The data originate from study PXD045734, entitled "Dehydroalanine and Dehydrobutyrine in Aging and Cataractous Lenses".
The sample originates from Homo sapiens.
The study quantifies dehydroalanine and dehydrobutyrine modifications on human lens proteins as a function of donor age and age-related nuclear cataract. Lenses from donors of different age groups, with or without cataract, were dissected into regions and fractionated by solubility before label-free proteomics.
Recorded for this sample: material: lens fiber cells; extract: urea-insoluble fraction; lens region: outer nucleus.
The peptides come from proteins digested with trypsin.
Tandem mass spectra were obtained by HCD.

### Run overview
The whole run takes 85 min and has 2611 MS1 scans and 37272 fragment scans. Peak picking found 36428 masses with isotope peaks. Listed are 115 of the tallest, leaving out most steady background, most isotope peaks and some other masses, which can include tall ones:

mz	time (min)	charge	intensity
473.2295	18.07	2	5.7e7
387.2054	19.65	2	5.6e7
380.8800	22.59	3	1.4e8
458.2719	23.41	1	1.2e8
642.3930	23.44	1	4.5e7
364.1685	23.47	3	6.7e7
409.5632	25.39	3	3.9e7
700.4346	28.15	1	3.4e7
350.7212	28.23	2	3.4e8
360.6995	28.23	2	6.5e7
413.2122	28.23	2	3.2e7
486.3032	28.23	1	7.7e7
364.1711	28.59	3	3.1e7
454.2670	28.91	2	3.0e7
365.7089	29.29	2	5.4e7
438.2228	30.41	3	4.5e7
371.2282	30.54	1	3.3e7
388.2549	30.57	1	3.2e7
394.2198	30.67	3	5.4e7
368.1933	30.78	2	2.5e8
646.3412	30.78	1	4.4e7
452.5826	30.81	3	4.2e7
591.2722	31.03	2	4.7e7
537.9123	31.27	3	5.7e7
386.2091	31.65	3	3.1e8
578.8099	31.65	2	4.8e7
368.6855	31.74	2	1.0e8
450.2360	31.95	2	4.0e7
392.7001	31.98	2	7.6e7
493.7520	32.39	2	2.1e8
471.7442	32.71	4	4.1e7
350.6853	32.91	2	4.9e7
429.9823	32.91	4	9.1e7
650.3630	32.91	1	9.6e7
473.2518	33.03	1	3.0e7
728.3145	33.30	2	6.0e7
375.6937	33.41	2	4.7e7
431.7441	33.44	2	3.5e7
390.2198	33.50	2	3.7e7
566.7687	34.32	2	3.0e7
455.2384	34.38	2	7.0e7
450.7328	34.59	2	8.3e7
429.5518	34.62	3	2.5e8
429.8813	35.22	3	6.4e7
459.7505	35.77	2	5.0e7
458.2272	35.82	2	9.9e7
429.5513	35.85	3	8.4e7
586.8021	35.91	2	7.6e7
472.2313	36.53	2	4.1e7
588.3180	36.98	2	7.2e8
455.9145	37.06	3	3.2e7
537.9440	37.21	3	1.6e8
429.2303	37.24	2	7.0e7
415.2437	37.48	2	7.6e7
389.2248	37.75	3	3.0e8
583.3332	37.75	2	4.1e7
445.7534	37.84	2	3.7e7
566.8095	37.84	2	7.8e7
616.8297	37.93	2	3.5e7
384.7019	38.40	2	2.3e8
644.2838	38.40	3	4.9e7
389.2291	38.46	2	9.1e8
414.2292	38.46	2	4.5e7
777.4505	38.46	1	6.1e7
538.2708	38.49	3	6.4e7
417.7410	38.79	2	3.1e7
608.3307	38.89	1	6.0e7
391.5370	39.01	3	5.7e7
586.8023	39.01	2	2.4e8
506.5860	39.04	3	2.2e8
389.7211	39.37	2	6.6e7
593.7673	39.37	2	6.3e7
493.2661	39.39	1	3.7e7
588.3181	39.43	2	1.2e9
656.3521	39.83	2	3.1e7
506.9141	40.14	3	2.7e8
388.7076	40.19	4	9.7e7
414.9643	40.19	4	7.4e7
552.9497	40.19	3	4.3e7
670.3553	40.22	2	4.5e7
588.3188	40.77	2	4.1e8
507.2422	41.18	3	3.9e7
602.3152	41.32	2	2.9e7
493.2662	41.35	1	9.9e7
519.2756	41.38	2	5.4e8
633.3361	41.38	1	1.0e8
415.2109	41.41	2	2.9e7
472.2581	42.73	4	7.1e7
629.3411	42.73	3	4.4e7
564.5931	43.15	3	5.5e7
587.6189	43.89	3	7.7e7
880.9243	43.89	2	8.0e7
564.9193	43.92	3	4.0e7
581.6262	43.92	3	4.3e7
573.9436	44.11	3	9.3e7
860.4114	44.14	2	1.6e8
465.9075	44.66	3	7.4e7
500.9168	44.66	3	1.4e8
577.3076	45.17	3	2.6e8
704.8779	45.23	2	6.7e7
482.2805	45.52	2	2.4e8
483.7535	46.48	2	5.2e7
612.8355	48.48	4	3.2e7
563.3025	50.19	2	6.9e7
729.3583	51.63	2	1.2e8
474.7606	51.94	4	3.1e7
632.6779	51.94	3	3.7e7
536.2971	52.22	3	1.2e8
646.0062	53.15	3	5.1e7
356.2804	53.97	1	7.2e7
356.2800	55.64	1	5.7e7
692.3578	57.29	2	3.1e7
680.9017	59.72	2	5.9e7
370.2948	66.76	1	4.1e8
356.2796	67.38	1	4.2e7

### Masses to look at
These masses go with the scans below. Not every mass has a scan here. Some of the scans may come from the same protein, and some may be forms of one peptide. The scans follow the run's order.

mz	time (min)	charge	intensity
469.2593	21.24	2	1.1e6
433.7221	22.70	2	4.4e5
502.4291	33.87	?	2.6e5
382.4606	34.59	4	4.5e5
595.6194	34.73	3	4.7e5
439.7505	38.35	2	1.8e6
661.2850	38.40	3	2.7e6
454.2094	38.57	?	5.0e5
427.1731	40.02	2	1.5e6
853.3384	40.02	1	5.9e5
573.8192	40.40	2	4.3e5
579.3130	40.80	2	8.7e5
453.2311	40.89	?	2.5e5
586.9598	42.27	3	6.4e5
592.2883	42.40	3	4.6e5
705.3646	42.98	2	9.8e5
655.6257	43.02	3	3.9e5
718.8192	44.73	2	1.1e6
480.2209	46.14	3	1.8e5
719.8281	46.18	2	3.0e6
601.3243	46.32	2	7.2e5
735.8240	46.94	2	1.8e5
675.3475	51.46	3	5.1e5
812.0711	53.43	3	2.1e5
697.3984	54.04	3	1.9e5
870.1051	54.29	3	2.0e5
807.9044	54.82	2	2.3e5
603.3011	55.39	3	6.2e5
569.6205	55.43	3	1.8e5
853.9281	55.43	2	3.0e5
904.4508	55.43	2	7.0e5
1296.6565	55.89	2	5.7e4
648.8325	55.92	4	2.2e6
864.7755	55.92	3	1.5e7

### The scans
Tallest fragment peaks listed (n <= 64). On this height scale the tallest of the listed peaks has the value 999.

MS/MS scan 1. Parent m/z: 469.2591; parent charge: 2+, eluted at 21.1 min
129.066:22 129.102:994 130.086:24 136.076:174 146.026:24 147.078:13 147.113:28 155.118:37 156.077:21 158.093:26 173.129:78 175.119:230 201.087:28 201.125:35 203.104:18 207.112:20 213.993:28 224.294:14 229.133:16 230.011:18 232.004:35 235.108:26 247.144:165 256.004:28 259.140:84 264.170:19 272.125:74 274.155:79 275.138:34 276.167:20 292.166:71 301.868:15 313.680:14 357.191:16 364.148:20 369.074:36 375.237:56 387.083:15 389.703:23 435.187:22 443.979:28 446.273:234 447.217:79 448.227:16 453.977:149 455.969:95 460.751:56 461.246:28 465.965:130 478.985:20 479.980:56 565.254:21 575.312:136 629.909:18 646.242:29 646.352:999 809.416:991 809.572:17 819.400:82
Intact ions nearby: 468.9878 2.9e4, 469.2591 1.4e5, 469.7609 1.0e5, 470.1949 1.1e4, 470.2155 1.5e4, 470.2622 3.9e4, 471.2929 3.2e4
Ions assigned:
y1 175.119
y2 276.167
y3 375.237
y4 446.273
y5 575.312
y6 646.352
y7 809.416
b2 292.166
y1-17 158.093
y2-17 259.140
b2-18 274.155
b2-17 275.138
a2 264.170
parent-17(2+) 460.751
int. VT-28 173.129
int. AE 201.087
int. VT 201.125
int. YA-28 207.112
int. YA 235.108
int. AEA 272.125
int. YAE 364.148
int. YAEA 435.187
imm(Y) 136.076
Potential peptides:
#1 KYAEAVTR, very strong, 99%

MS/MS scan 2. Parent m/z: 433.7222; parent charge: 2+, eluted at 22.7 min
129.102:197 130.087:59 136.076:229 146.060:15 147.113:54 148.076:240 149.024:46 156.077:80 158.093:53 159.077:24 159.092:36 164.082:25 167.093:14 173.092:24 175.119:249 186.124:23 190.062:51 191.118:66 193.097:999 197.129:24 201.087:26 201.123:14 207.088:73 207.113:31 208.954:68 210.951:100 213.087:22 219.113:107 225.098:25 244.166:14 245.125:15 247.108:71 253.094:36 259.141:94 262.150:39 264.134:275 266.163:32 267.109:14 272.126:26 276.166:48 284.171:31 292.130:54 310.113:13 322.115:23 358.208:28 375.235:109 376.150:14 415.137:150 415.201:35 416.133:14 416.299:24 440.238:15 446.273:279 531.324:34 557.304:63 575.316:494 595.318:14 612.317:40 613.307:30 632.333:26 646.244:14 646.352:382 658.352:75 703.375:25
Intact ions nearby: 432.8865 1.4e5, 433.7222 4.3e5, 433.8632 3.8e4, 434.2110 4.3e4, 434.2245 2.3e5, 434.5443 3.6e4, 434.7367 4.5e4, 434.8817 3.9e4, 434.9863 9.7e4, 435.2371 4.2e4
Against scan 1, this peptide measures about 71.07 Da lighter. The peaks in common include scan 1's y1, y2, y3, y4, y5 and y6.
Ions assigned:
y1 175.119
y2 276.166
y3 375.235
y4 446.273
y5 575.316
y6 646.352
b2 292.130
y1-17 158.093
y2-17 259.141
y3-17 358.208
y5-18 557.304
a1 193.097
a2 264.134
int. AE-28 173.092
int. AE 201.087
int. VT 201.123
int. AEA 272.126
imm(Y) 136.076
Potential peptides:
#1 [+57.0215]-YAEAVTR, moderate, 75%

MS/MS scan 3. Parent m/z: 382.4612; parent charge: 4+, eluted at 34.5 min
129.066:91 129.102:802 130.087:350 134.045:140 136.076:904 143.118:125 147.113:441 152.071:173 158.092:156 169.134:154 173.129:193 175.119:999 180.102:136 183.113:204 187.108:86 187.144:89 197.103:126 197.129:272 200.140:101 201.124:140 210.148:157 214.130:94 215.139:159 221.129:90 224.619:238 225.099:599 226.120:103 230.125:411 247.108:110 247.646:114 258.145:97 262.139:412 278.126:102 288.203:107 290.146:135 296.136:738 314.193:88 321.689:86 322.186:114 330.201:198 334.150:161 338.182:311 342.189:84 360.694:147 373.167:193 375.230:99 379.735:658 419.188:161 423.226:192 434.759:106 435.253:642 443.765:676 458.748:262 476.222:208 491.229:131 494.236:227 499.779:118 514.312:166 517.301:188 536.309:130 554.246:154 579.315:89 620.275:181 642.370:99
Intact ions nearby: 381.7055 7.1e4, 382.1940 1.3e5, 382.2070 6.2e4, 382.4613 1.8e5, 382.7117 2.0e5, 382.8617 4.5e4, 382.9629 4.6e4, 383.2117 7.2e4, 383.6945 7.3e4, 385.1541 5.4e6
Ions assigned:
y1 175.119
y5(2+) 330.201
y6(2+) 379.735
y7(2+) 443.765
y8(2+) 517.301
b2 225.099
b3 296.136
b5 494.236
y1-17 158.092
y2-17 314.193
y4-17 514.312
y5-17 642.370
y5-17(2+) 321.689
y7-18(2+) 434.759
y7-17(2+) 435.253
b3-18 278.126
b5-18 476.222
a2 197.103
Potential peptides:
#1 SHAPTFQVQSIRR, very strong, 99%

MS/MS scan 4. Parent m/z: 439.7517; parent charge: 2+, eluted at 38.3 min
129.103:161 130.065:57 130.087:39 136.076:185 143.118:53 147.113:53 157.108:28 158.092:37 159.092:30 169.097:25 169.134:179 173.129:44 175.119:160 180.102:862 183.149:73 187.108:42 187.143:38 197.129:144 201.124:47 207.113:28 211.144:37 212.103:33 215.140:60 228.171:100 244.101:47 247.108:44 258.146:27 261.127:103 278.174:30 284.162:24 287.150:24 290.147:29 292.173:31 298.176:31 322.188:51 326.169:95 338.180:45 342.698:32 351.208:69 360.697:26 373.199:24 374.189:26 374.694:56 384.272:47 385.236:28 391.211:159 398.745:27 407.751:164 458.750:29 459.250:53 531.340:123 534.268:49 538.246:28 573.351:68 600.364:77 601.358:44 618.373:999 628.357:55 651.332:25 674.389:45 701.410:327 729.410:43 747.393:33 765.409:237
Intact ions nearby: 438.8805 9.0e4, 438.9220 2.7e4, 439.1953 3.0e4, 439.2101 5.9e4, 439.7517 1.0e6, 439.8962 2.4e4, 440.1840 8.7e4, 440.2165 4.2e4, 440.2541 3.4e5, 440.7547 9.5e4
Ions assigned:
y1 147.113
y4 531.340
y5 618.373
y6 765.409
b2 261.127
b5(2+) 338.180
y1-18 129.103
y1-17 130.087
y2-17 187.108
y5-18 600.364
y6-64 701.410
y6-18 747.393
y6-17(2+) 374.694
b2-64 197.129
b3-64 284.162
parent-64(2+) 407.751
Potential peptides:
#1 LM[+15.9949]SK[+43.0058]RGK, moderate, 80%

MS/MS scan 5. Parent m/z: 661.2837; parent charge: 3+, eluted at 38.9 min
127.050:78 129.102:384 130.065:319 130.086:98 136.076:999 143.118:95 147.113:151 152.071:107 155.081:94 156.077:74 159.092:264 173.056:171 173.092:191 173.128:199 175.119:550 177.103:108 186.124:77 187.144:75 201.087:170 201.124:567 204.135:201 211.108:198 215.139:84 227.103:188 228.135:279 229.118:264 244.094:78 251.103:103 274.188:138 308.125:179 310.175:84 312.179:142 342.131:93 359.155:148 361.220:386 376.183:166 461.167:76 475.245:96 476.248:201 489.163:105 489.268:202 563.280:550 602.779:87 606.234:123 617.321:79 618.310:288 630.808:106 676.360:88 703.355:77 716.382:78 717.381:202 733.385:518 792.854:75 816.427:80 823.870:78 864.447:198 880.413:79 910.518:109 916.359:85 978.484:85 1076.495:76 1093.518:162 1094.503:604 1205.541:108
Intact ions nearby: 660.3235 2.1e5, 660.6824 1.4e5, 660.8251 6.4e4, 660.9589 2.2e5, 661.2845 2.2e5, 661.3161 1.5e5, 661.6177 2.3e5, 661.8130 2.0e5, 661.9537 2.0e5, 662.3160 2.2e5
Ions assigned:
y1 175.119
y2 274.188
y3 361.220
y4 476.248
y5 563.280
y6 676.360
y7 733.385
y8 880.413
y14(2+) 823.870
b2 173.056
y8-64 816.427
a3 308.125
imm(Y) 136.076
imm(W) 159.092
Potential peptides:
#1 GDYADHQQ[+0.9840]WM[+15.9949]GLSDSVR, weak, 50%
#2 GDYADHQ[+0.9840]QWM[+15.9949]GLSDSVR, weak, 45%
The peaks do not settle the modification site.

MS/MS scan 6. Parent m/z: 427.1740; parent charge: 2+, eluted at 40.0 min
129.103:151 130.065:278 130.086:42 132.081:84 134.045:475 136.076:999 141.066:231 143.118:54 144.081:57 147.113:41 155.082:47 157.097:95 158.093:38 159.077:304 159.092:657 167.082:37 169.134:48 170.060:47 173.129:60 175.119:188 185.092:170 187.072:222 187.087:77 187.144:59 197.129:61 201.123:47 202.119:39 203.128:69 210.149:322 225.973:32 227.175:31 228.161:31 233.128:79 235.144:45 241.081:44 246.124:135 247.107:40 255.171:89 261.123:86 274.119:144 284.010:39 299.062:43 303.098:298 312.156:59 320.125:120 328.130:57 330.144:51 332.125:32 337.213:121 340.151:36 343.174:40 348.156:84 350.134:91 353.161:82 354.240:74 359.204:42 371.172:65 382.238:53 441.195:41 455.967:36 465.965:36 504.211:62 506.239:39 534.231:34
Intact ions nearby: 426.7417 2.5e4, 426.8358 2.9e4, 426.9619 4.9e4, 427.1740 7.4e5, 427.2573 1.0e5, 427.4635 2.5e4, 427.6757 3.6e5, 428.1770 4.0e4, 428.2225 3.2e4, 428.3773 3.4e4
Ions assigned:
y1 134.045
y2 320.125
y4 504.211
b2 187.072
b3 350.134
b3-18 332.125
a2 159.077
int. PS-28 157.097
int. PS-18 167.082
int. PS 185.092
int. YP-28 233.128
int. SW-28 246.124
int. YP 261.123
int. SW 274.119
int. YPS-18 330.144
int. YPS 348.156
int. PSW-18 353.161
int. PSW 371.172
imm(Y) 136.076
imm(W) 159.092
Potential peptides:
#1 GEYPSWD, strong, 85%

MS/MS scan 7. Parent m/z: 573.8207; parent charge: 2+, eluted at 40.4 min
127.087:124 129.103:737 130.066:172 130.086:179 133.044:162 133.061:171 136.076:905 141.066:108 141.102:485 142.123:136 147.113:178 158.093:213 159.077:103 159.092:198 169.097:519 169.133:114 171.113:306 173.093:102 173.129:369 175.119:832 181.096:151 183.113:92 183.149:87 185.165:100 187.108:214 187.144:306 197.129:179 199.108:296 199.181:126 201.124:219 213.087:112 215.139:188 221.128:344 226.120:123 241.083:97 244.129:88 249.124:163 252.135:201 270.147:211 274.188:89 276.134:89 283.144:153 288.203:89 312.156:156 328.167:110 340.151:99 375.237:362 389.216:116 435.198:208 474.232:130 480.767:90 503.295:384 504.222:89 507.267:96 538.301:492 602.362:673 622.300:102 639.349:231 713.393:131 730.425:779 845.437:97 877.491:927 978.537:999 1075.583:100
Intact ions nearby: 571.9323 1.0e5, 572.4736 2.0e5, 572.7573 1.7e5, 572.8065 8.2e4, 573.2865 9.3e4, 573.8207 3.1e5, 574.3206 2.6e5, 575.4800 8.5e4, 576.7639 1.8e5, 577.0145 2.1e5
Ions assigned:
y1 175.119
y2 288.203
y3 375.237
y4 503.295
y5 602.362
y6 730.425
y7 877.491
y8 978.537
y9 1075.583
y9(2+) 538.301
b2 169.097
b3 270.147
y1-17 158.093
y6-17 713.393
y8-18(2+) 480.767
b3-18 252.135
a2 141.102
int. PT-28 171.113
int. SI-28 173.129
int. PT-18 181.096
int. SI-18 183.113
int. PT 199.108
int. SI 201.124
int. TF-28 221.128
int. TF 249.124
int. FQ 276.134
Potential peptides:
#1 APTFQVQSIR, very strong, 99%

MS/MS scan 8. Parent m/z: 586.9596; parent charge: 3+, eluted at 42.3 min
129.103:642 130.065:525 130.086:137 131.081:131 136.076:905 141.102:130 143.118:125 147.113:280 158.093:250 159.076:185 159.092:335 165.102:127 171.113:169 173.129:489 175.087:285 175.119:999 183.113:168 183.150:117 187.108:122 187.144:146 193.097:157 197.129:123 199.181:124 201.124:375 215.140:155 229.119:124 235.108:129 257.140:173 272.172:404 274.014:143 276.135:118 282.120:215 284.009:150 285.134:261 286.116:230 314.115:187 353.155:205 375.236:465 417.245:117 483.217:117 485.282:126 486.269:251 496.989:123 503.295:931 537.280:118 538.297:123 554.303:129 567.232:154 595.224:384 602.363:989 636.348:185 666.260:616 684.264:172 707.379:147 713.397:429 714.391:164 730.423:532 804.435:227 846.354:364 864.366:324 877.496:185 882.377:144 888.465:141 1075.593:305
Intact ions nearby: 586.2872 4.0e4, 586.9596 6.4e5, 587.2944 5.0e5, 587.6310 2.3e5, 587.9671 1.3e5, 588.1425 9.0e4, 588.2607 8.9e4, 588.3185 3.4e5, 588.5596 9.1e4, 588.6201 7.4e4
Compared with scan 7, the neutral mass is about 612.23 Da heavier. Recurring here: scan 7's y1, y3, y4, y5, y6, y7, y9 and y9(2+). Moved by the same mass: that scan's b3 to 882.377 (b8 here).
Ions assigned:
y1 175.119
y3 375.236
y4 503.295
y5 602.363
y6 730.423
y7 877.496
y9 1075.593
y9(2+) 538.297
b8 882.377
y1-17 158.093
y4-18 485.282
y4-17 486.269
y6-17 713.397
b2-18 314.115
b5-18 595.224
b6-18 666.260
b8-18 864.366
int. SI-28 173.129
int. SI-18 183.113
int. SI 201.124
int. FQ 276.135
int. GSH 282.120
imm(W) 159.092
Potential peptides:
#1 EW[+15.9949]GSHAPTFQVQSIR, moderate, 65%
#2 EWGSH[+15.9949]APTFQVQSIR, very weak, 10%
The peaks do not settle the modification site.

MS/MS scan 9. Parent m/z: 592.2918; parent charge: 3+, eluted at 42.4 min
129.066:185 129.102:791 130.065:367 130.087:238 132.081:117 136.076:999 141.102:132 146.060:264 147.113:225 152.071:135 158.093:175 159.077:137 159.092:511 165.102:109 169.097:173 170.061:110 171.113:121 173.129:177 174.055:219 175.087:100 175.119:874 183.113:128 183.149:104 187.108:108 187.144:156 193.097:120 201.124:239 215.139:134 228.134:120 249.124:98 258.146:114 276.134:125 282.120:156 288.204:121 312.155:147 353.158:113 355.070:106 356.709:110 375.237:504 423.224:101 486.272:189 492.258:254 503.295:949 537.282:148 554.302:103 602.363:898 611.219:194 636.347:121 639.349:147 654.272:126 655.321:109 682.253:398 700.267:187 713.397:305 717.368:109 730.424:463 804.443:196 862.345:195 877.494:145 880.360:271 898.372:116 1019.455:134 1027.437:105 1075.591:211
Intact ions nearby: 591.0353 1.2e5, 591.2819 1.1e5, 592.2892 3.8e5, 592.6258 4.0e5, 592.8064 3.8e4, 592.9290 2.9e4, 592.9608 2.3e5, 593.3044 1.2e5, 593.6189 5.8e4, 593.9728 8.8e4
Compared with scan 7, this peptide measures about 628.23 Da heavier. Recurring here: scan 7's y1, y2, y3, y4, y5, y6, y7 and y9. Shifted by that mass: that scan's b3 to 898.372 (b8 here).
Ions assigned:
y1 175.119
y2 288.204
y3 375.237
y4 503.295
y5 602.363
y6 730.424
y7 877.494
y9 1075.591
b6 700.267
b8 898.372
y1-17 158.093
y4-17 486.272
y6-17 713.397
y6-18(2+) 356.709
b5-18 611.219
b6-18 682.253
b8-18 880.360
b9-18 1027.437
int. AP-28 141.102
int. AP 169.097
int. SI-28 173.129
int. SI-18 183.113
int. SI 201.124
int. QV 228.134
int. TF 249.124
int. FQ 276.134
int. GSH 282.120
int. GSHA 353.158
imm(W) 159.092
Potential peptides:
#1 EW[+31.9898]GSHAPTFQVQSIR, strong, 85%

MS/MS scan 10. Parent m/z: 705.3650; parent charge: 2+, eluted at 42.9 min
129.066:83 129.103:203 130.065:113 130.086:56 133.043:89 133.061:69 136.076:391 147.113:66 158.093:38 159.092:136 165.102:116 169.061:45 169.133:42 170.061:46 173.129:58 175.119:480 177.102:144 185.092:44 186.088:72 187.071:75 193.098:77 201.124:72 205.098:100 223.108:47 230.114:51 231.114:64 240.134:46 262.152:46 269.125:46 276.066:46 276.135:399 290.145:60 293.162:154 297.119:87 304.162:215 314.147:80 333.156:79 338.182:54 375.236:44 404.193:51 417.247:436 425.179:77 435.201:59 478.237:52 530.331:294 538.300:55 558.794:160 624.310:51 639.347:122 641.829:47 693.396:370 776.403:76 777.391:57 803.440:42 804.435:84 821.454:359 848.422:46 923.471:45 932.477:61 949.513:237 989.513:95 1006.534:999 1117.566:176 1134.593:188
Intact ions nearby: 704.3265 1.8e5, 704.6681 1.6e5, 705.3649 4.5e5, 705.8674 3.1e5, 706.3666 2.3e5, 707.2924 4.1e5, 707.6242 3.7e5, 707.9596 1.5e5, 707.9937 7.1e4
Ions assigned:
y1 175.119
y2 304.162
y3 417.247
y4 530.331
y5 693.396
y6 821.454
y7 949.513
y8 1006.534
y9 1134.593
b2 129.066
b3 276.135
b4 404.193
y1-17 158.093
y6-18 803.440
y6-17 804.435
y7-17 932.477
y8-17 989.513
y9-17 1117.566
y9-18(2+) 558.794
int. GF-28 177.102
int. QG 186.088
int. GF 205.098
int. QGQ 314.147
int. GFQ 333.156
imm(Y) 136.076
Potential peptides:
#1 AGFQGQQYILER, very strong, 99%

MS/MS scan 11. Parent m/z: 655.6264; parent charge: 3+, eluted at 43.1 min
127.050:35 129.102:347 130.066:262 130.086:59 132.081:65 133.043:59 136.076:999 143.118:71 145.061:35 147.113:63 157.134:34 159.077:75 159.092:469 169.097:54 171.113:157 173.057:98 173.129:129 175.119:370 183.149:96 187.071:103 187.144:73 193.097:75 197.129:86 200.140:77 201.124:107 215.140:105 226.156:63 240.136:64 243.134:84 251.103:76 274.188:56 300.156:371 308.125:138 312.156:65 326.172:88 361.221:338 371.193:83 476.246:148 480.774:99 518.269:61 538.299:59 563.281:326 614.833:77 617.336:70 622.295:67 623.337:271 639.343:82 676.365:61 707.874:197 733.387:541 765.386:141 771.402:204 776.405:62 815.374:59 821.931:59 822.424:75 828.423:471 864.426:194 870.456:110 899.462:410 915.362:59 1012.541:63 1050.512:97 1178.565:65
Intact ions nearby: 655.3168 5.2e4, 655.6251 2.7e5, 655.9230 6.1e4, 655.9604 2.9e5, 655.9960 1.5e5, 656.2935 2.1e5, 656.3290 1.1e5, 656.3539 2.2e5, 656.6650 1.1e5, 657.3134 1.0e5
Ions assigned:
y1 175.119
y2 274.188
y3 361.221
y4 476.246
y5 563.281
y6 676.365
y7 733.387
y8 864.426
y9 1050.512
y10 1178.565
y14(2+) 815.374
b2 173.057
b8 915.362
a2 145.061
a3 308.125
int. AD-28 159.077
int. LS-28 173.129
int. AD 187.071
int. LS 201.124
imm(Y) 136.076
imm(W) 159.092
Potential peptides:
#1 GDYADHQQWMGLSDSVR, very strong, 99%
Another precursor seems to contribute: LGELAGPEDALAR (2+, m/z 656.35): b2 171.113, b3 300.156, y7 771.402, y8 828.423, y9 899.462, y10 1012.541

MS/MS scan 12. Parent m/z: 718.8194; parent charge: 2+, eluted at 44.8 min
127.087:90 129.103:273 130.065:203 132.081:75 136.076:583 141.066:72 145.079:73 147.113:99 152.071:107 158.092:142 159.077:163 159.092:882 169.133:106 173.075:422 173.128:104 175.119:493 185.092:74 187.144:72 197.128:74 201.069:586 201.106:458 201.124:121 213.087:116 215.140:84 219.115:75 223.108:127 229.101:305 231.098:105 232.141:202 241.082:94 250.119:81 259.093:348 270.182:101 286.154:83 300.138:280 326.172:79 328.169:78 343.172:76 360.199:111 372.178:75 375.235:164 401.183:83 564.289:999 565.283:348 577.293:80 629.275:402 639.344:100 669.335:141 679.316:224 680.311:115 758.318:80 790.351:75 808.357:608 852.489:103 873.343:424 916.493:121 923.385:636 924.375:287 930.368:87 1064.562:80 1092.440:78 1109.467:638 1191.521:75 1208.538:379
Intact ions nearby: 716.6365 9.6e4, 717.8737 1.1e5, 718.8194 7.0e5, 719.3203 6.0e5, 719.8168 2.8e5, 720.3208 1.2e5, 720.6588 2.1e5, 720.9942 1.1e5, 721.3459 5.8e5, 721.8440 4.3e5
Ions assigned: none made
Potential peptides: none found

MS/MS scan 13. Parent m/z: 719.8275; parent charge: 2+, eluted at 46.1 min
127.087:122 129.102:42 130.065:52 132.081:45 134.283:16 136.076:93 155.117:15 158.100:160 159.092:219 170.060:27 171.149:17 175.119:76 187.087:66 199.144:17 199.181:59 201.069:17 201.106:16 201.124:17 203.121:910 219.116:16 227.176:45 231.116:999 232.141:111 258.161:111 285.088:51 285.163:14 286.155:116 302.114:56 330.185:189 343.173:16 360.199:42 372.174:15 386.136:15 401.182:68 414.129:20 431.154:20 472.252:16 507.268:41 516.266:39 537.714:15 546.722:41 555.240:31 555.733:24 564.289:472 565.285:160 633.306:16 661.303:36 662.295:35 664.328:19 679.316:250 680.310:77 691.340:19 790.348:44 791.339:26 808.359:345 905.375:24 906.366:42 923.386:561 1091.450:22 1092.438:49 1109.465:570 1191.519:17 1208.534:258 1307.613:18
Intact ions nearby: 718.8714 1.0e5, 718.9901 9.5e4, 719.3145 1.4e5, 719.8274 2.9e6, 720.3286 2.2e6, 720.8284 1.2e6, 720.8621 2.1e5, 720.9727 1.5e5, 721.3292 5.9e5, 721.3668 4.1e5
Ions assigned:
y1 175.119
y2 232.141
y3 360.199
y4 507.268
y5 564.289
y6 679.316
y7 808.359
y8 923.386
y9 1109.465
y9(2+) 555.240
y10 1208.534
y11 1307.613
b2 231.116
b3 330.185
b4 516.266
y3-17 343.173
y6-18 661.303
y6-17 662.295
y7-18 790.348
y7-17 791.339
y8-18 905.375
y8-17 906.366
y9-18 1091.450
y9-17 1092.438
y9-17(2+) 546.722
y10-17 1191.519
a2 203.121
int. VV-28 171.149
int. VV 199.144
int. VW-28 258.161
int. VW 286.155
int. WD 302.114
int. VWD 401.182
int. WDE 431.154
imm(W) 159.092
Potential peptides:
#1 MVVWDEDGFQGR, very strong, 99%

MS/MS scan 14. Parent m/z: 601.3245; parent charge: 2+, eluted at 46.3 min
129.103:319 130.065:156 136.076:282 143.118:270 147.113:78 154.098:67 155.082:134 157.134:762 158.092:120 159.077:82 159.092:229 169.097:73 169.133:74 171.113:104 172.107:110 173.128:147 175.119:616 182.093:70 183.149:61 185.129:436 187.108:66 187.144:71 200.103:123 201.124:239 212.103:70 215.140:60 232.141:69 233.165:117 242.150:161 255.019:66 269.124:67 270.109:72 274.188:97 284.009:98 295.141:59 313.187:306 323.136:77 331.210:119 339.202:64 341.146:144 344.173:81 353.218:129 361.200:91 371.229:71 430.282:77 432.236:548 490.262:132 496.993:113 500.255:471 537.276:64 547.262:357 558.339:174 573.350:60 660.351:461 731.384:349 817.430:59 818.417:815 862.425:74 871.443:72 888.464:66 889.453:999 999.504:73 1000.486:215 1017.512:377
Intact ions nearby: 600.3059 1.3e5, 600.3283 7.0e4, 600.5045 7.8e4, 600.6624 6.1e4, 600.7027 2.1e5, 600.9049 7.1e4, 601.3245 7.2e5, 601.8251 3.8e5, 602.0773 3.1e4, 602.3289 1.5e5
Ions assigned:
y1 175.119
y2 361.200
y3 432.236
y4 547.262
y5 660.351
y6 731.384
y7 818.417
y8 889.453
y9 1017.512
b2 185.129
b3 313.187
y1-17 158.092
y2-17 344.173
y8-18 871.443
y9-18 999.504
y9-17 1000.486
y9-18(2+) 500.255
a2 157.134
int. AS 159.077
int. QA-28 172.107
int. QA 200.103
int. LQ 242.150
imm(W) 159.092
Potential peptides:
#1 ALQASALN[+0.9840]AWR, very strong, 99%

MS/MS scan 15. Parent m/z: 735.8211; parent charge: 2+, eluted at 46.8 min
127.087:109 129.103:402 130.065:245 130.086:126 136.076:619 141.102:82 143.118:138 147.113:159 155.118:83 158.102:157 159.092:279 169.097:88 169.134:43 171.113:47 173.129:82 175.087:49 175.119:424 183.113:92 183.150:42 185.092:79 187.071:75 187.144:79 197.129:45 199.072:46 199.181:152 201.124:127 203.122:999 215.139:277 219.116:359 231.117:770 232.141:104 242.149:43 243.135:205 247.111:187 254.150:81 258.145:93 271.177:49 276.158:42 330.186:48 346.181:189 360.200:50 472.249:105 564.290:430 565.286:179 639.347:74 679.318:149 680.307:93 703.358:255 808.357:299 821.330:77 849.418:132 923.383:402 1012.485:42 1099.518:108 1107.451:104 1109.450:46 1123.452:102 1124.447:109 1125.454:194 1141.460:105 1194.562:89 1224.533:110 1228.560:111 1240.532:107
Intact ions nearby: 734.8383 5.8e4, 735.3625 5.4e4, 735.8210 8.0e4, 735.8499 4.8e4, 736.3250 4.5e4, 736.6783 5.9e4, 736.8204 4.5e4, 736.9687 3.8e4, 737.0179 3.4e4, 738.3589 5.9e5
Compared with scan 13, this peptide measures about 31.99 Da heavier. The peaks in common include that scan's y1, y2, y3, y5, y6, y7 and y8.
Ions assigned:
y1 175.119
y2 232.141
y3 360.200
y5 564.290
y6 679.318
y7 808.357
y8 923.383
y9 1125.454
y10 1224.533
b2 247.111
b3 346.181
y9-18 1107.451
b2-64 183.113
a2 219.116
imm(W) 159.092
Potential peptides:
#1 M[+15.9949]VVW[+15.9949]DEDGFQGR, strong, 90%

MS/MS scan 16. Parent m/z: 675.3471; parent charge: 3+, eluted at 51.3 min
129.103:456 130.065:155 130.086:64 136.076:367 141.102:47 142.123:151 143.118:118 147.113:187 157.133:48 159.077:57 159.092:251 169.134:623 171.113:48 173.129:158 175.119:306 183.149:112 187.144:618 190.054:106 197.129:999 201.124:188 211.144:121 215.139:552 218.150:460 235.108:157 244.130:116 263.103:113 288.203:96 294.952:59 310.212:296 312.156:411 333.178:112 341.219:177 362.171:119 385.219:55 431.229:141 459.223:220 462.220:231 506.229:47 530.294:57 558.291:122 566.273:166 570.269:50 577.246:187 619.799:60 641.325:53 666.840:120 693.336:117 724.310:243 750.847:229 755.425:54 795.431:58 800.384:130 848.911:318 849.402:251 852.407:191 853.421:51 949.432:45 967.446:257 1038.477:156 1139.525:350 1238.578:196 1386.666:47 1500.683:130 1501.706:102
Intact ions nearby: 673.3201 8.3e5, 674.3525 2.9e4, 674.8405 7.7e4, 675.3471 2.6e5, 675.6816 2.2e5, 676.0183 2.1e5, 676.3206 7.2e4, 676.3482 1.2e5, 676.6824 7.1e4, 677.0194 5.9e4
Ions assigned:
y1 147.113
y2 218.150
y3 333.178
y4 462.220
y5 577.246
y6 724.310
y7 852.407
y8 967.446
y9 1038.477
y10 1139.525
y10(2+) 570.269
y11 1238.578
y11(2+) 619.799
y12(2+) 693.336
y13 1500.683
y13(2+) 750.847
y14(2+) 800.384
y15(2+) 848.911
y15(3+) 566.273
b2 215.139
y1-18 129.103
y1-17 130.086
y2-17 201.124
y8-18 949.432
b2-18 197.129
b3-18 310.212
a2 187.144
int. LP-28 183.149
int. LP 211.144
int. DF-28 235.108
int. DK 244.130
int. DF 263.103
int. PVD 312.156
int. VDF 362.171
int. PVDF 459.223
int. DKFD 506.229
int. PVDFV 558.291
Potential peptides:
#1 ITLPVDFVTADKFDEN[+0.9840]AK, very strong, 99%

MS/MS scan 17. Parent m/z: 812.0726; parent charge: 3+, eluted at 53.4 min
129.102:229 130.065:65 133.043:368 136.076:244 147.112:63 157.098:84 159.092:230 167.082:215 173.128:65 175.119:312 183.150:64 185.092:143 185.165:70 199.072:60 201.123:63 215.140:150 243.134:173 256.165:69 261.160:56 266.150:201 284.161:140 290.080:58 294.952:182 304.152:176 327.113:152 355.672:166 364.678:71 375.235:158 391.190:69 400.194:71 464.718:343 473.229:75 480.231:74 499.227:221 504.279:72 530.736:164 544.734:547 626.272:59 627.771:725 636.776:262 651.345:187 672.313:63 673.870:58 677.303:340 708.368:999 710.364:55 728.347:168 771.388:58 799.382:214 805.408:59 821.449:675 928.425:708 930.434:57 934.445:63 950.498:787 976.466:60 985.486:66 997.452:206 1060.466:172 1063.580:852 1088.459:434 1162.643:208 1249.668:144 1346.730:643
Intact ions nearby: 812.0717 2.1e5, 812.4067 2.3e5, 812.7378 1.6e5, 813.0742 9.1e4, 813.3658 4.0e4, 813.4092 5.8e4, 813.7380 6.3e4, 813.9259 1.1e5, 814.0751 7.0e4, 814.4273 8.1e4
Ions assigned:
y1 175.119
y3 375.235
y4 504.279
y5 651.345
y6 708.368
y7 821.449
y8 950.498
y9 1063.580
y10 1162.643
y11 1249.668
y12 1346.730
y12(2+) 673.870
b3 480.231
b5 728.347
b5(2+) 364.678
b6 799.382
b6(2+) 400.194
b7 928.425
b7(2+) 464.718
b8 1088.459
b8(2+) 544.734
b10(2+) 636.776
b5-18(2+) 355.672
b6-18(2+) 391.190
b10-18(2+) 627.771
b11-18(2+) 677.303
a6 771.388
a8 1060.466
int. PS-28 157.098
int. PS-18 167.082
int. TV-28 173.128
int. PS 185.092
int. TV 201.123
int. LE-28 215.140
int. LE 243.134
int. PSV-18 266.150
int. PSV 284.161
int. EC[+57.0215] 290.080
imm(C(cam)) 133.043
Potential peptides:
#1 [+57.0215]-RHEFTAEC[+57.0215]PSVLELGFETVR, weak, 45%
#2 RH[+57.0215]EFTAEC[+57.0215]PSVLELGFETVR, very weak, 20%
#3 RHE[+57.0215]FTAEC[+57.0215]PSVLELGFETVR, very weak, 5%
The peaks do not settle the modification site.

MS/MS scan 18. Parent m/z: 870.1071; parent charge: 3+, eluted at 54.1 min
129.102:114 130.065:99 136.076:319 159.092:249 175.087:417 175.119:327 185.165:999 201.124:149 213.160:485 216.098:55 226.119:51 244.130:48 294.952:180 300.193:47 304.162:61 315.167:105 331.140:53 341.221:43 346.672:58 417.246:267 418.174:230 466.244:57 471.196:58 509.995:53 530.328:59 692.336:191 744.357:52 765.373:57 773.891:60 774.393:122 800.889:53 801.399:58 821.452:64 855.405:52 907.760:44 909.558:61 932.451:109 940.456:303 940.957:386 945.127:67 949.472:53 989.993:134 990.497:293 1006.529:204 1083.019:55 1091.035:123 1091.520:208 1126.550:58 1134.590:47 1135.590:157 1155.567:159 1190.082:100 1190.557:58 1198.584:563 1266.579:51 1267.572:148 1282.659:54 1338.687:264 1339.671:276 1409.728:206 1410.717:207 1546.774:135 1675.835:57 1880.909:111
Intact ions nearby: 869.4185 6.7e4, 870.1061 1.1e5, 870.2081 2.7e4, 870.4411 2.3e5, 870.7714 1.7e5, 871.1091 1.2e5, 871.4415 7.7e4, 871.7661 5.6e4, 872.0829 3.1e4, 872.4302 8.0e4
Compared with scan 10, this peptide measures about 1198.58 Da heavier. Shared peaks include that scan's y1, y2, y3, y4, y6, y8 and y9.
Ions assigned:
y1 175.119
y2 304.162
y3 417.246
y4 530.328
y6 821.452
y8 1006.529
y9 1134.590
y11 1338.687
y12 1409.728
y13 1546.774
y13(2+) 773.891
y14 1675.835
y16(2+) 940.456
y17(2+) 989.993
y18(2+) 1091.035
y19(2+) 1126.550
y21(2+) 1198.584
b2 213.160
b3 300.193
y13-17(2+) 765.373
a2 185.165
int. LS 201.124
int. SGA 216.098
int. GAW[+15.9949] 331.140
int. SGAW[+15.9949] 418.174
int. GFEH 471.196
imm(Y) 136.076
imm(W) 159.092
y16(2+) isotope 940.957
y17(2+) isotope 990.497
Potential peptides:
#1 VLSGAW[+15.9949]VGFEHAGFQGQQYILER, moderate, 75%

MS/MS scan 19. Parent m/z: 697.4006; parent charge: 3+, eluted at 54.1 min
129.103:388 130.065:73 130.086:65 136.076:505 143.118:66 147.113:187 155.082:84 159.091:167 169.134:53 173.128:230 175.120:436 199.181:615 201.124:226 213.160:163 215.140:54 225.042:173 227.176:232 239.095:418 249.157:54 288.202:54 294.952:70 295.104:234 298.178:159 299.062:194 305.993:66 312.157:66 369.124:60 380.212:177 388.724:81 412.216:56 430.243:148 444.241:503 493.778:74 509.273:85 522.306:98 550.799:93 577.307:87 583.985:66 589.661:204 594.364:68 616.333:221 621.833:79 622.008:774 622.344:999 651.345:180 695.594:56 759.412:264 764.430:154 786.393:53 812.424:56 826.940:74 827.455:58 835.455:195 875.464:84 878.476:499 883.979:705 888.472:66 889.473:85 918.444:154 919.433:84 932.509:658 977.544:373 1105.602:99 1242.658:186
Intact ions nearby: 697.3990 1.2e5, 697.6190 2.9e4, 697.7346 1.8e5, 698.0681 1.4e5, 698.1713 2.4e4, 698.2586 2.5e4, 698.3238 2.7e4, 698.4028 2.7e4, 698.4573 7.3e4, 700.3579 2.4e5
Ions assigned:
y1 175.120
y4 522.306
y5 651.345
y6 764.430
y7 878.476
y8 977.544
y9 1105.602
y10 1242.658
y10(2+) 621.833
y15(2+) 835.455
y16(2+) 883.979
y16(3+) 589.661
y17(2+) 932.509
y17(3+) 622.008
b2 227.176
y15-17(2+) 826.940
y16-17(2+) 875.464
a2 199.181
int. PG 155.082
int. PPGSGI 509.273
imm(Y) 136.076
y17(3+) isotope 622.344
Potential peptides:
#1 IIPPGSGIIHQVNLEYLAR, very strong, 99%

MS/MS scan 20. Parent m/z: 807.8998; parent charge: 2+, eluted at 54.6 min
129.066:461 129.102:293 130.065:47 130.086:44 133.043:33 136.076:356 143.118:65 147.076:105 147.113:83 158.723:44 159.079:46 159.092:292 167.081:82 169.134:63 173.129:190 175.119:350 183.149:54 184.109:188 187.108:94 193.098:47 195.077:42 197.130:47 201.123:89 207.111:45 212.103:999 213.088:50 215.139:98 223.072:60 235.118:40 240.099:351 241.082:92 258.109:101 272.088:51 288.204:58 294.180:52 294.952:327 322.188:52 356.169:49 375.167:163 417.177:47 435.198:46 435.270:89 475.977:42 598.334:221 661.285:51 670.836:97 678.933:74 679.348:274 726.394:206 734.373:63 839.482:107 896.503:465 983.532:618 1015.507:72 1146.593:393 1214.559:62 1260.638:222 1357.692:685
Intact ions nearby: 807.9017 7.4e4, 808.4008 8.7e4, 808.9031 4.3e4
Ions assigned:
y1 175.119
y2 288.204
y3 435.270
y4 598.334
y5 726.394
y6 839.482
y7 896.503
y8 983.532
y9 1146.593
y10 1260.638
y11 1357.692
y11(2+) 679.348
b2 258.109
y11-17(2+) 670.836
y12-18(2+) 734.373
b2-18 240.099
b2-17 241.082
int. PN-28 184.109
int. PN 212.103
int. PNY 375.167
imm(Y) 136.076
Potential peptides:
#1 EQPNYSGLQYFLR, very strong, 99%

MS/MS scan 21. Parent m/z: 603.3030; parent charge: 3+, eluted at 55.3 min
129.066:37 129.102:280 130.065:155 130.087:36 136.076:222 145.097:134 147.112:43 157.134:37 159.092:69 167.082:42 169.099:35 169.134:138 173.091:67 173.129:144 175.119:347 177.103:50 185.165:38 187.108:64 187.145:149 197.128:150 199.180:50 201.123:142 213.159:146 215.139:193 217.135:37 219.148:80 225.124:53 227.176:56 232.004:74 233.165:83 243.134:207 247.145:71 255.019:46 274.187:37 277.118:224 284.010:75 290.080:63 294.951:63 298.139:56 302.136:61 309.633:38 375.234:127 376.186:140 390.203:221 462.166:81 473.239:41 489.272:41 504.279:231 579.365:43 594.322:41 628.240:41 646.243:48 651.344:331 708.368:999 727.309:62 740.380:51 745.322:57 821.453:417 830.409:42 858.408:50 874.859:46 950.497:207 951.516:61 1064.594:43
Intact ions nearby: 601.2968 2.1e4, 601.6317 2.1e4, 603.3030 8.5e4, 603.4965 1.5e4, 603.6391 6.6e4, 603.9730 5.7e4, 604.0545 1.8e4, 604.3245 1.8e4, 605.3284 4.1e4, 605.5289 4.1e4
Ions assigned:
y1 175.119
y2 274.187
y3 375.234
y4 504.279
y5 651.344
y6 708.368
y7 821.453
y8 950.497
b2 173.091
b3 302.136
b4 462.166
b6 646.243
b7 745.322
b8 858.408
b6-18 628.240
b7-18 727.309
a2 145.097
a8 830.409
int. TV-28 173.129
int. VL-28 185.165
int. SV 187.108
int. TV 201.123
int. VL 213.159
int. LE-28 215.139
int. LE-18 225.124
int. LE 243.134
int. FE 277.118
int. EC[+57.0215] 290.080
Potential peptides:
#1 TAEC[+57.0215]PSVLELGFETVR, very strong, 99%

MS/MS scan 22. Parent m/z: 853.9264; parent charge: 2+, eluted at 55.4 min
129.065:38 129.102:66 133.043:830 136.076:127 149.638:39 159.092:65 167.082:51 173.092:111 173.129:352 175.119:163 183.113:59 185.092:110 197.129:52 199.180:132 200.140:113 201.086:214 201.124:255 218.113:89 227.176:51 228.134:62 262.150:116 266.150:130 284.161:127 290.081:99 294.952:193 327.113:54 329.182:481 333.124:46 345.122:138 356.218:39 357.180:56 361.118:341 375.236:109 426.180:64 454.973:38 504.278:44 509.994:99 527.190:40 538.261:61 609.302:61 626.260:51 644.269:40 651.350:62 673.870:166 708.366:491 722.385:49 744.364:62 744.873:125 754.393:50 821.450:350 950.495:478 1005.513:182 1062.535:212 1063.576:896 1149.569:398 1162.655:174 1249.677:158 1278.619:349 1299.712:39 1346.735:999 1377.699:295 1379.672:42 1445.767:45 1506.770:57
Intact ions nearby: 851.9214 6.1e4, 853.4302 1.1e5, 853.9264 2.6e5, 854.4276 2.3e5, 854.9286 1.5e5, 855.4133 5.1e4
Against scan 21, this peptide measures about 101.05 Da lighter. The peaks in common include scan 21's y1, y3, y4, y5, y6, y7 and y8. Shifted by that mass: scan 21's b3 to 201.086 (b2 here), b4 to 361.118 (b3 here), b7 to 644.269 (b6 here).
Ions assigned:
y1 175.119
y3 375.236
y4 504.278
y5 651.350
y6 708.366
y7 821.450
y8 950.495
y9 1063.576
y10 1162.655
y11 1249.677
y12 1346.735
y12(2+) 673.870
y13 1506.770
b2 201.086
b3 361.118
b6 644.269
y13-18(2+) 744.873
b5-18 527.190
b6-18 626.260
a2 173.092
a3 333.124
int. PS-18 167.082
int. TV-28 173.129
int. TV-18 183.113
int. PS 185.092
int. TV 201.124
int. PSV-18 266.150
int. PSV 284.161
int. EC[+57.0215] 290.081
int. C[+57.0215]PS-18 327.113
int. C[+57.0215]PS 345.122
int. LEL 356.218
imm(C(cam)) 133.043
Potential peptides:
#1 AEC[+57.0215]PSVLELGFETVR, very strong, 99%

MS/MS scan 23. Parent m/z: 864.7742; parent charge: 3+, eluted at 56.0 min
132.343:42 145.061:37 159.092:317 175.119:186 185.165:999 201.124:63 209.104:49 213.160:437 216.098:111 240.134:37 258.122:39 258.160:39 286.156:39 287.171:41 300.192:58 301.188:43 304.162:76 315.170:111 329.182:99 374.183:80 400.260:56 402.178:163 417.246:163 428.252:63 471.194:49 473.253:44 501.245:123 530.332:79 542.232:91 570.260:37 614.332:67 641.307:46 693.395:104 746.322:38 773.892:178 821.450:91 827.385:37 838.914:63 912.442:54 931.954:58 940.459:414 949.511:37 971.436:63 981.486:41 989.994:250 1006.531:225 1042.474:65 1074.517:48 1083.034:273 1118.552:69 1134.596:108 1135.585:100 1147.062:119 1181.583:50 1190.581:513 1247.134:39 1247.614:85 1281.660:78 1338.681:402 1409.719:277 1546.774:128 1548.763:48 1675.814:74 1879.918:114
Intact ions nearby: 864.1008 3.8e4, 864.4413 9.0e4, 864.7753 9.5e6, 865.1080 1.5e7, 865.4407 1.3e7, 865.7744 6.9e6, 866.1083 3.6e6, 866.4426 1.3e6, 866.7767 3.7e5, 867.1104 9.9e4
Relative to scan 10, this peptide measures about 1182.59 Da heavier. Recurring here: scan 10's y2, y3, y4, y5, y6, y7, y8 and y9.
Ions assigned:
y1 175.119
y2 304.162
y3 417.246
y4 530.332
y5 693.395
y6 821.450
y7 949.511
y8 1006.531
y9 1134.596
y10 1281.660
y11 1338.681
y12 1409.719
y13 1546.774
y13(2+) 773.892
y14 1675.814
y16 1879.918
y16(2+) 940.459
y17(2+) 989.994
y18(2+) 1083.034
y19(2+) 1118.552
y20(2+) 1147.062
y21(2+) 1190.581
b2 213.160
b3 300.192
b5 428.252
b6 614.332
y16-17(2+) 931.954
y17-17(2+) 981.486
y18-17(2+) 1074.517
y21-18(2+) 1181.583
a2 185.165
int. SG 145.061
int. LS 201.124
int. HA 209.104
int. SGA 216.098
int. AW 258.122
int. WV-28 258.160
int. WV 286.156
int. LSGA 329.182
int. SGAW 402.178
imm(W) 159.092
Potential peptides:
#1 VLSGAWVGFEHAGFQGQQYILER, very strong, 99%

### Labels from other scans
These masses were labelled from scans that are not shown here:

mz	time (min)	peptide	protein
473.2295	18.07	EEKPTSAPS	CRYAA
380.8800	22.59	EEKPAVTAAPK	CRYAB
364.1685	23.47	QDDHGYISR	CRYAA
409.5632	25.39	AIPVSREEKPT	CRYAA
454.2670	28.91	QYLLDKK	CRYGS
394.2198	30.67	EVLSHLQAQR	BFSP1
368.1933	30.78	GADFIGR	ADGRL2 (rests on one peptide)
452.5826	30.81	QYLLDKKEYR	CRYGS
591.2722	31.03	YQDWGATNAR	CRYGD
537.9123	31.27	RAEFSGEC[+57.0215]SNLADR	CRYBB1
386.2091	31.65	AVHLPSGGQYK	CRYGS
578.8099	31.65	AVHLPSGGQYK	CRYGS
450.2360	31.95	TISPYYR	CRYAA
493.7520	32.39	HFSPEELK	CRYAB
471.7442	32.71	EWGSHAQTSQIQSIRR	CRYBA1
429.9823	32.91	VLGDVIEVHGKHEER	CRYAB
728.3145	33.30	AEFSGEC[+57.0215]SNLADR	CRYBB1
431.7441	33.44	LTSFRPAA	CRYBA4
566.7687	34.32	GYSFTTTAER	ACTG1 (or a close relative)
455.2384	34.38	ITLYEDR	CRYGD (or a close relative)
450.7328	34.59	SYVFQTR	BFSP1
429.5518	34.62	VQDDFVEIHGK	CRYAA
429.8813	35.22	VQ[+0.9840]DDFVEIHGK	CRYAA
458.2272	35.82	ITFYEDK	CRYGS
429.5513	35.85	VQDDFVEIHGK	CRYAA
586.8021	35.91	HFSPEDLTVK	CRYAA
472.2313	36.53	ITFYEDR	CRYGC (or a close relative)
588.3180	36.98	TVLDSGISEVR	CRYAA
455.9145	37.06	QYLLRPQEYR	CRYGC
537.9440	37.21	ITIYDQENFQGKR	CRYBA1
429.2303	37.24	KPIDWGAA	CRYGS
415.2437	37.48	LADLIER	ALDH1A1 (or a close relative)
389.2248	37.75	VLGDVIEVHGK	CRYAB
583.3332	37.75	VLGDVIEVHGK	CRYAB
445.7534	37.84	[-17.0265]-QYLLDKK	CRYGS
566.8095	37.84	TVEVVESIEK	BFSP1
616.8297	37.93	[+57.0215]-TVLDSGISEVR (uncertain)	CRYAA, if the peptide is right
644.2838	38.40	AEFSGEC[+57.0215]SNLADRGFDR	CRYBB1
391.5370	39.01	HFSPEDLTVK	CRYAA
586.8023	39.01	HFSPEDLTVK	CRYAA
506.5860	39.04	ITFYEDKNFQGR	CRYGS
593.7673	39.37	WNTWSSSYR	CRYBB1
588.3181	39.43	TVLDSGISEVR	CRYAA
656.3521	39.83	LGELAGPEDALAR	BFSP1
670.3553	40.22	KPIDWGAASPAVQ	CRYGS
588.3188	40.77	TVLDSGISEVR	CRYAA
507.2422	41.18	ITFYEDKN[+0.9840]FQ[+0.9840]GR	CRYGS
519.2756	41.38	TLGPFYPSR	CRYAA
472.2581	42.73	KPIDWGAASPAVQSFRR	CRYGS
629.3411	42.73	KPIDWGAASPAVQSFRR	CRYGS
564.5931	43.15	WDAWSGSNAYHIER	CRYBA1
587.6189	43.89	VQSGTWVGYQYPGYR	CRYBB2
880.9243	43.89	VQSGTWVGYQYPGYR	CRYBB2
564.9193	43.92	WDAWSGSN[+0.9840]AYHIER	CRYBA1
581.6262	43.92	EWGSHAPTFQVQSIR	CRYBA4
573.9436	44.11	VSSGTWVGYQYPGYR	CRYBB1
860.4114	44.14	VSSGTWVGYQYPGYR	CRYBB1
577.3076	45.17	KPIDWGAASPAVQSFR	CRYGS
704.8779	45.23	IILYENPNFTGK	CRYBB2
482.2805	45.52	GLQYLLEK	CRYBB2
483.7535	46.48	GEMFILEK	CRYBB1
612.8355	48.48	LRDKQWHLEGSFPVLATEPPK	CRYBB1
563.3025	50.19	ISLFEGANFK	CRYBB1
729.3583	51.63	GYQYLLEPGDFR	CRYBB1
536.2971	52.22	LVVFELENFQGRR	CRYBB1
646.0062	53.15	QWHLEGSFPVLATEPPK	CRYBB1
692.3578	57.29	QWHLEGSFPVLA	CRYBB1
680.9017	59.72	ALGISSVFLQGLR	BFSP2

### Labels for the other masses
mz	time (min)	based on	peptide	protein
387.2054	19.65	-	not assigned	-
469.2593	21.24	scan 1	KYAEAVTR	PGK1
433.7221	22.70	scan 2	[+57.0215]-YAEAVTR (uncertain)	PGK1, if the peptide is right
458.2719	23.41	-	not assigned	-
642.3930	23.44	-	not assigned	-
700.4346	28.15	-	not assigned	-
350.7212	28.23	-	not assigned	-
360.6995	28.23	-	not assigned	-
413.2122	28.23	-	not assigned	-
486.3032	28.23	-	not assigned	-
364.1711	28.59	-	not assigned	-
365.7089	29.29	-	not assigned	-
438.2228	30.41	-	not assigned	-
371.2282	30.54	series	probably an ethoxylated polymer, in a series with steps of C2H4O	-
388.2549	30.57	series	probably an ethoxylated polymer, in a series with steps of C2H4O	-
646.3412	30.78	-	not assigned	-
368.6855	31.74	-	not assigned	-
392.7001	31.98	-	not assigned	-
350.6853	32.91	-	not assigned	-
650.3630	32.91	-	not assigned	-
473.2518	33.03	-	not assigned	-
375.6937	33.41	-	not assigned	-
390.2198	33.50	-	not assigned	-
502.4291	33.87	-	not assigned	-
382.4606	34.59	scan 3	SHAPTFQVQSIRR	CRYBA4
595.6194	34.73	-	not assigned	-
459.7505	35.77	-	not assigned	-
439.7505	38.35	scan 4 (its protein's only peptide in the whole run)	LM[+15.9949]SK[+43.0058]RGK (uncertain)	FNBP4, if the peptide is right (rests on one peptide)
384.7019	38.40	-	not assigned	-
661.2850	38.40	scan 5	GDYADHQQ[+0.9840]WM[+15.9949]GLSDSVR (site uncertain)	CRYGD
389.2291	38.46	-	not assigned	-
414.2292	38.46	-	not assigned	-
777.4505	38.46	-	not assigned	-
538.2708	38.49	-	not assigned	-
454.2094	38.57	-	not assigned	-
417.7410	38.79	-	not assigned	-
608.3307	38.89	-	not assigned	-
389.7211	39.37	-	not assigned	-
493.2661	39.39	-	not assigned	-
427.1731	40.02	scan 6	GEYPSWD	CRYBA4
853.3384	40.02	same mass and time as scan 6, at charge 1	GEYPSWD	CRYBA4
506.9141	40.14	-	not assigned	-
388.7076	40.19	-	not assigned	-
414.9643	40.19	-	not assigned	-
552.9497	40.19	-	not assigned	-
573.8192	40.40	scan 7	APTFQVQSIR	CRYBA4
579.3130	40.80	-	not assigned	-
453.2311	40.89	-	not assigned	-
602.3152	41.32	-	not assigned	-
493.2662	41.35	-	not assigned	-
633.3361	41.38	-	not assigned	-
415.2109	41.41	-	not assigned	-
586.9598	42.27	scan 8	EW[+15.9949]GSHAPTFQVQSIR (uncertain)	CRYBA4, if the peptide is right
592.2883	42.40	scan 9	EW[+31.9898]GSHAPTFQVQSIR	CRYBA4
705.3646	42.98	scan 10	AGFQGQQYILER	CRYBA4
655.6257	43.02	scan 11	GDYADHQQWMGLSDSVR	CRYGD
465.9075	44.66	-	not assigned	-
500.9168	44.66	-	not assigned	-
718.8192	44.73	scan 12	not assigned	-
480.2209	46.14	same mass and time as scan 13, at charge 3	MVVWDEDGFQGR	CRYBA4
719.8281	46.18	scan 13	MVVWDEDGFQGR	CRYBA4
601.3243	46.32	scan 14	ALQASALN[+0.9840]AWR	ALDOC
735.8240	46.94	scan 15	M[+15.9949]VVW[+15.9949]DEDGFQGR	CRYBA4
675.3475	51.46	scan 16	ITLPVDFVTADKFDEN[+0.9840]AK	PGK1
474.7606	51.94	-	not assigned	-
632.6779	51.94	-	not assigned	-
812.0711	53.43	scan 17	[+57.0215]-RHEFTAEC[+57.0215]PSVLELGFETVR (only a guess)	CRYBA4, if the peptide is right
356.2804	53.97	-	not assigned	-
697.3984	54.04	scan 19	IIPPGSGIIHQVNLEYLAR	ACO1
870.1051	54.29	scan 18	VLSGAW[+15.9949]VGFEHAGFQGQQYILER (uncertain)	CRYBA4, if the peptide is right
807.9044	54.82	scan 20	EQPNYSGLQYFLR	CRYGD
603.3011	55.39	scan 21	TAEC[+57.0215]PSVLELGFETVR	CRYBA4
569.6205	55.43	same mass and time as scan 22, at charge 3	AEC[+57.0215]PSVLELGFETVR	CRYBA4
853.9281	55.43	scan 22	AEC[+57.0215]PSVLELGFETVR	CRYBA4
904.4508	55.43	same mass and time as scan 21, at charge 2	TAEC[+57.0215]PSVLELGFETVR	CRYBA4
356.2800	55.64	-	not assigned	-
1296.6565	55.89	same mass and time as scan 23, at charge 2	VLSGAWVGFEHAGFQGQQYILER	CRYBA4
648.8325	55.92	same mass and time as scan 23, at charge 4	VLSGAWVGFEHAGFQGQQYILER	CRYBA4
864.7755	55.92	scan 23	VLSGAWVGFEHAGFQGQQYILER	CRYBA4
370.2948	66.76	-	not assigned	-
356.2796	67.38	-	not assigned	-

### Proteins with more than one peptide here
- Scans 1 and 16: 2 peptides of Phosphoglycerate kinase 1 (PGK1, P00558). These scans cover residues 280-297 and 323-330 of its 417 residues. Scan 2 may belong here too.
- Scans 3, 6, 7, 9, 10, 13, 15, 21, 22 and 23: 9 peptides of Beta-crystallin A4 (CRYBA4, P53673). These scans cover residues 14-25, 30-45, 49-78 and 178-193 of its 196 residues. Scans 8, 17 and 18 may belong here too.
- Scans 5, 11 and 20: 2 peptides of Gamma-crystallin D (CRYGD, P07320). These scans cover residues 47-59 and 61-77 of its 174 residues.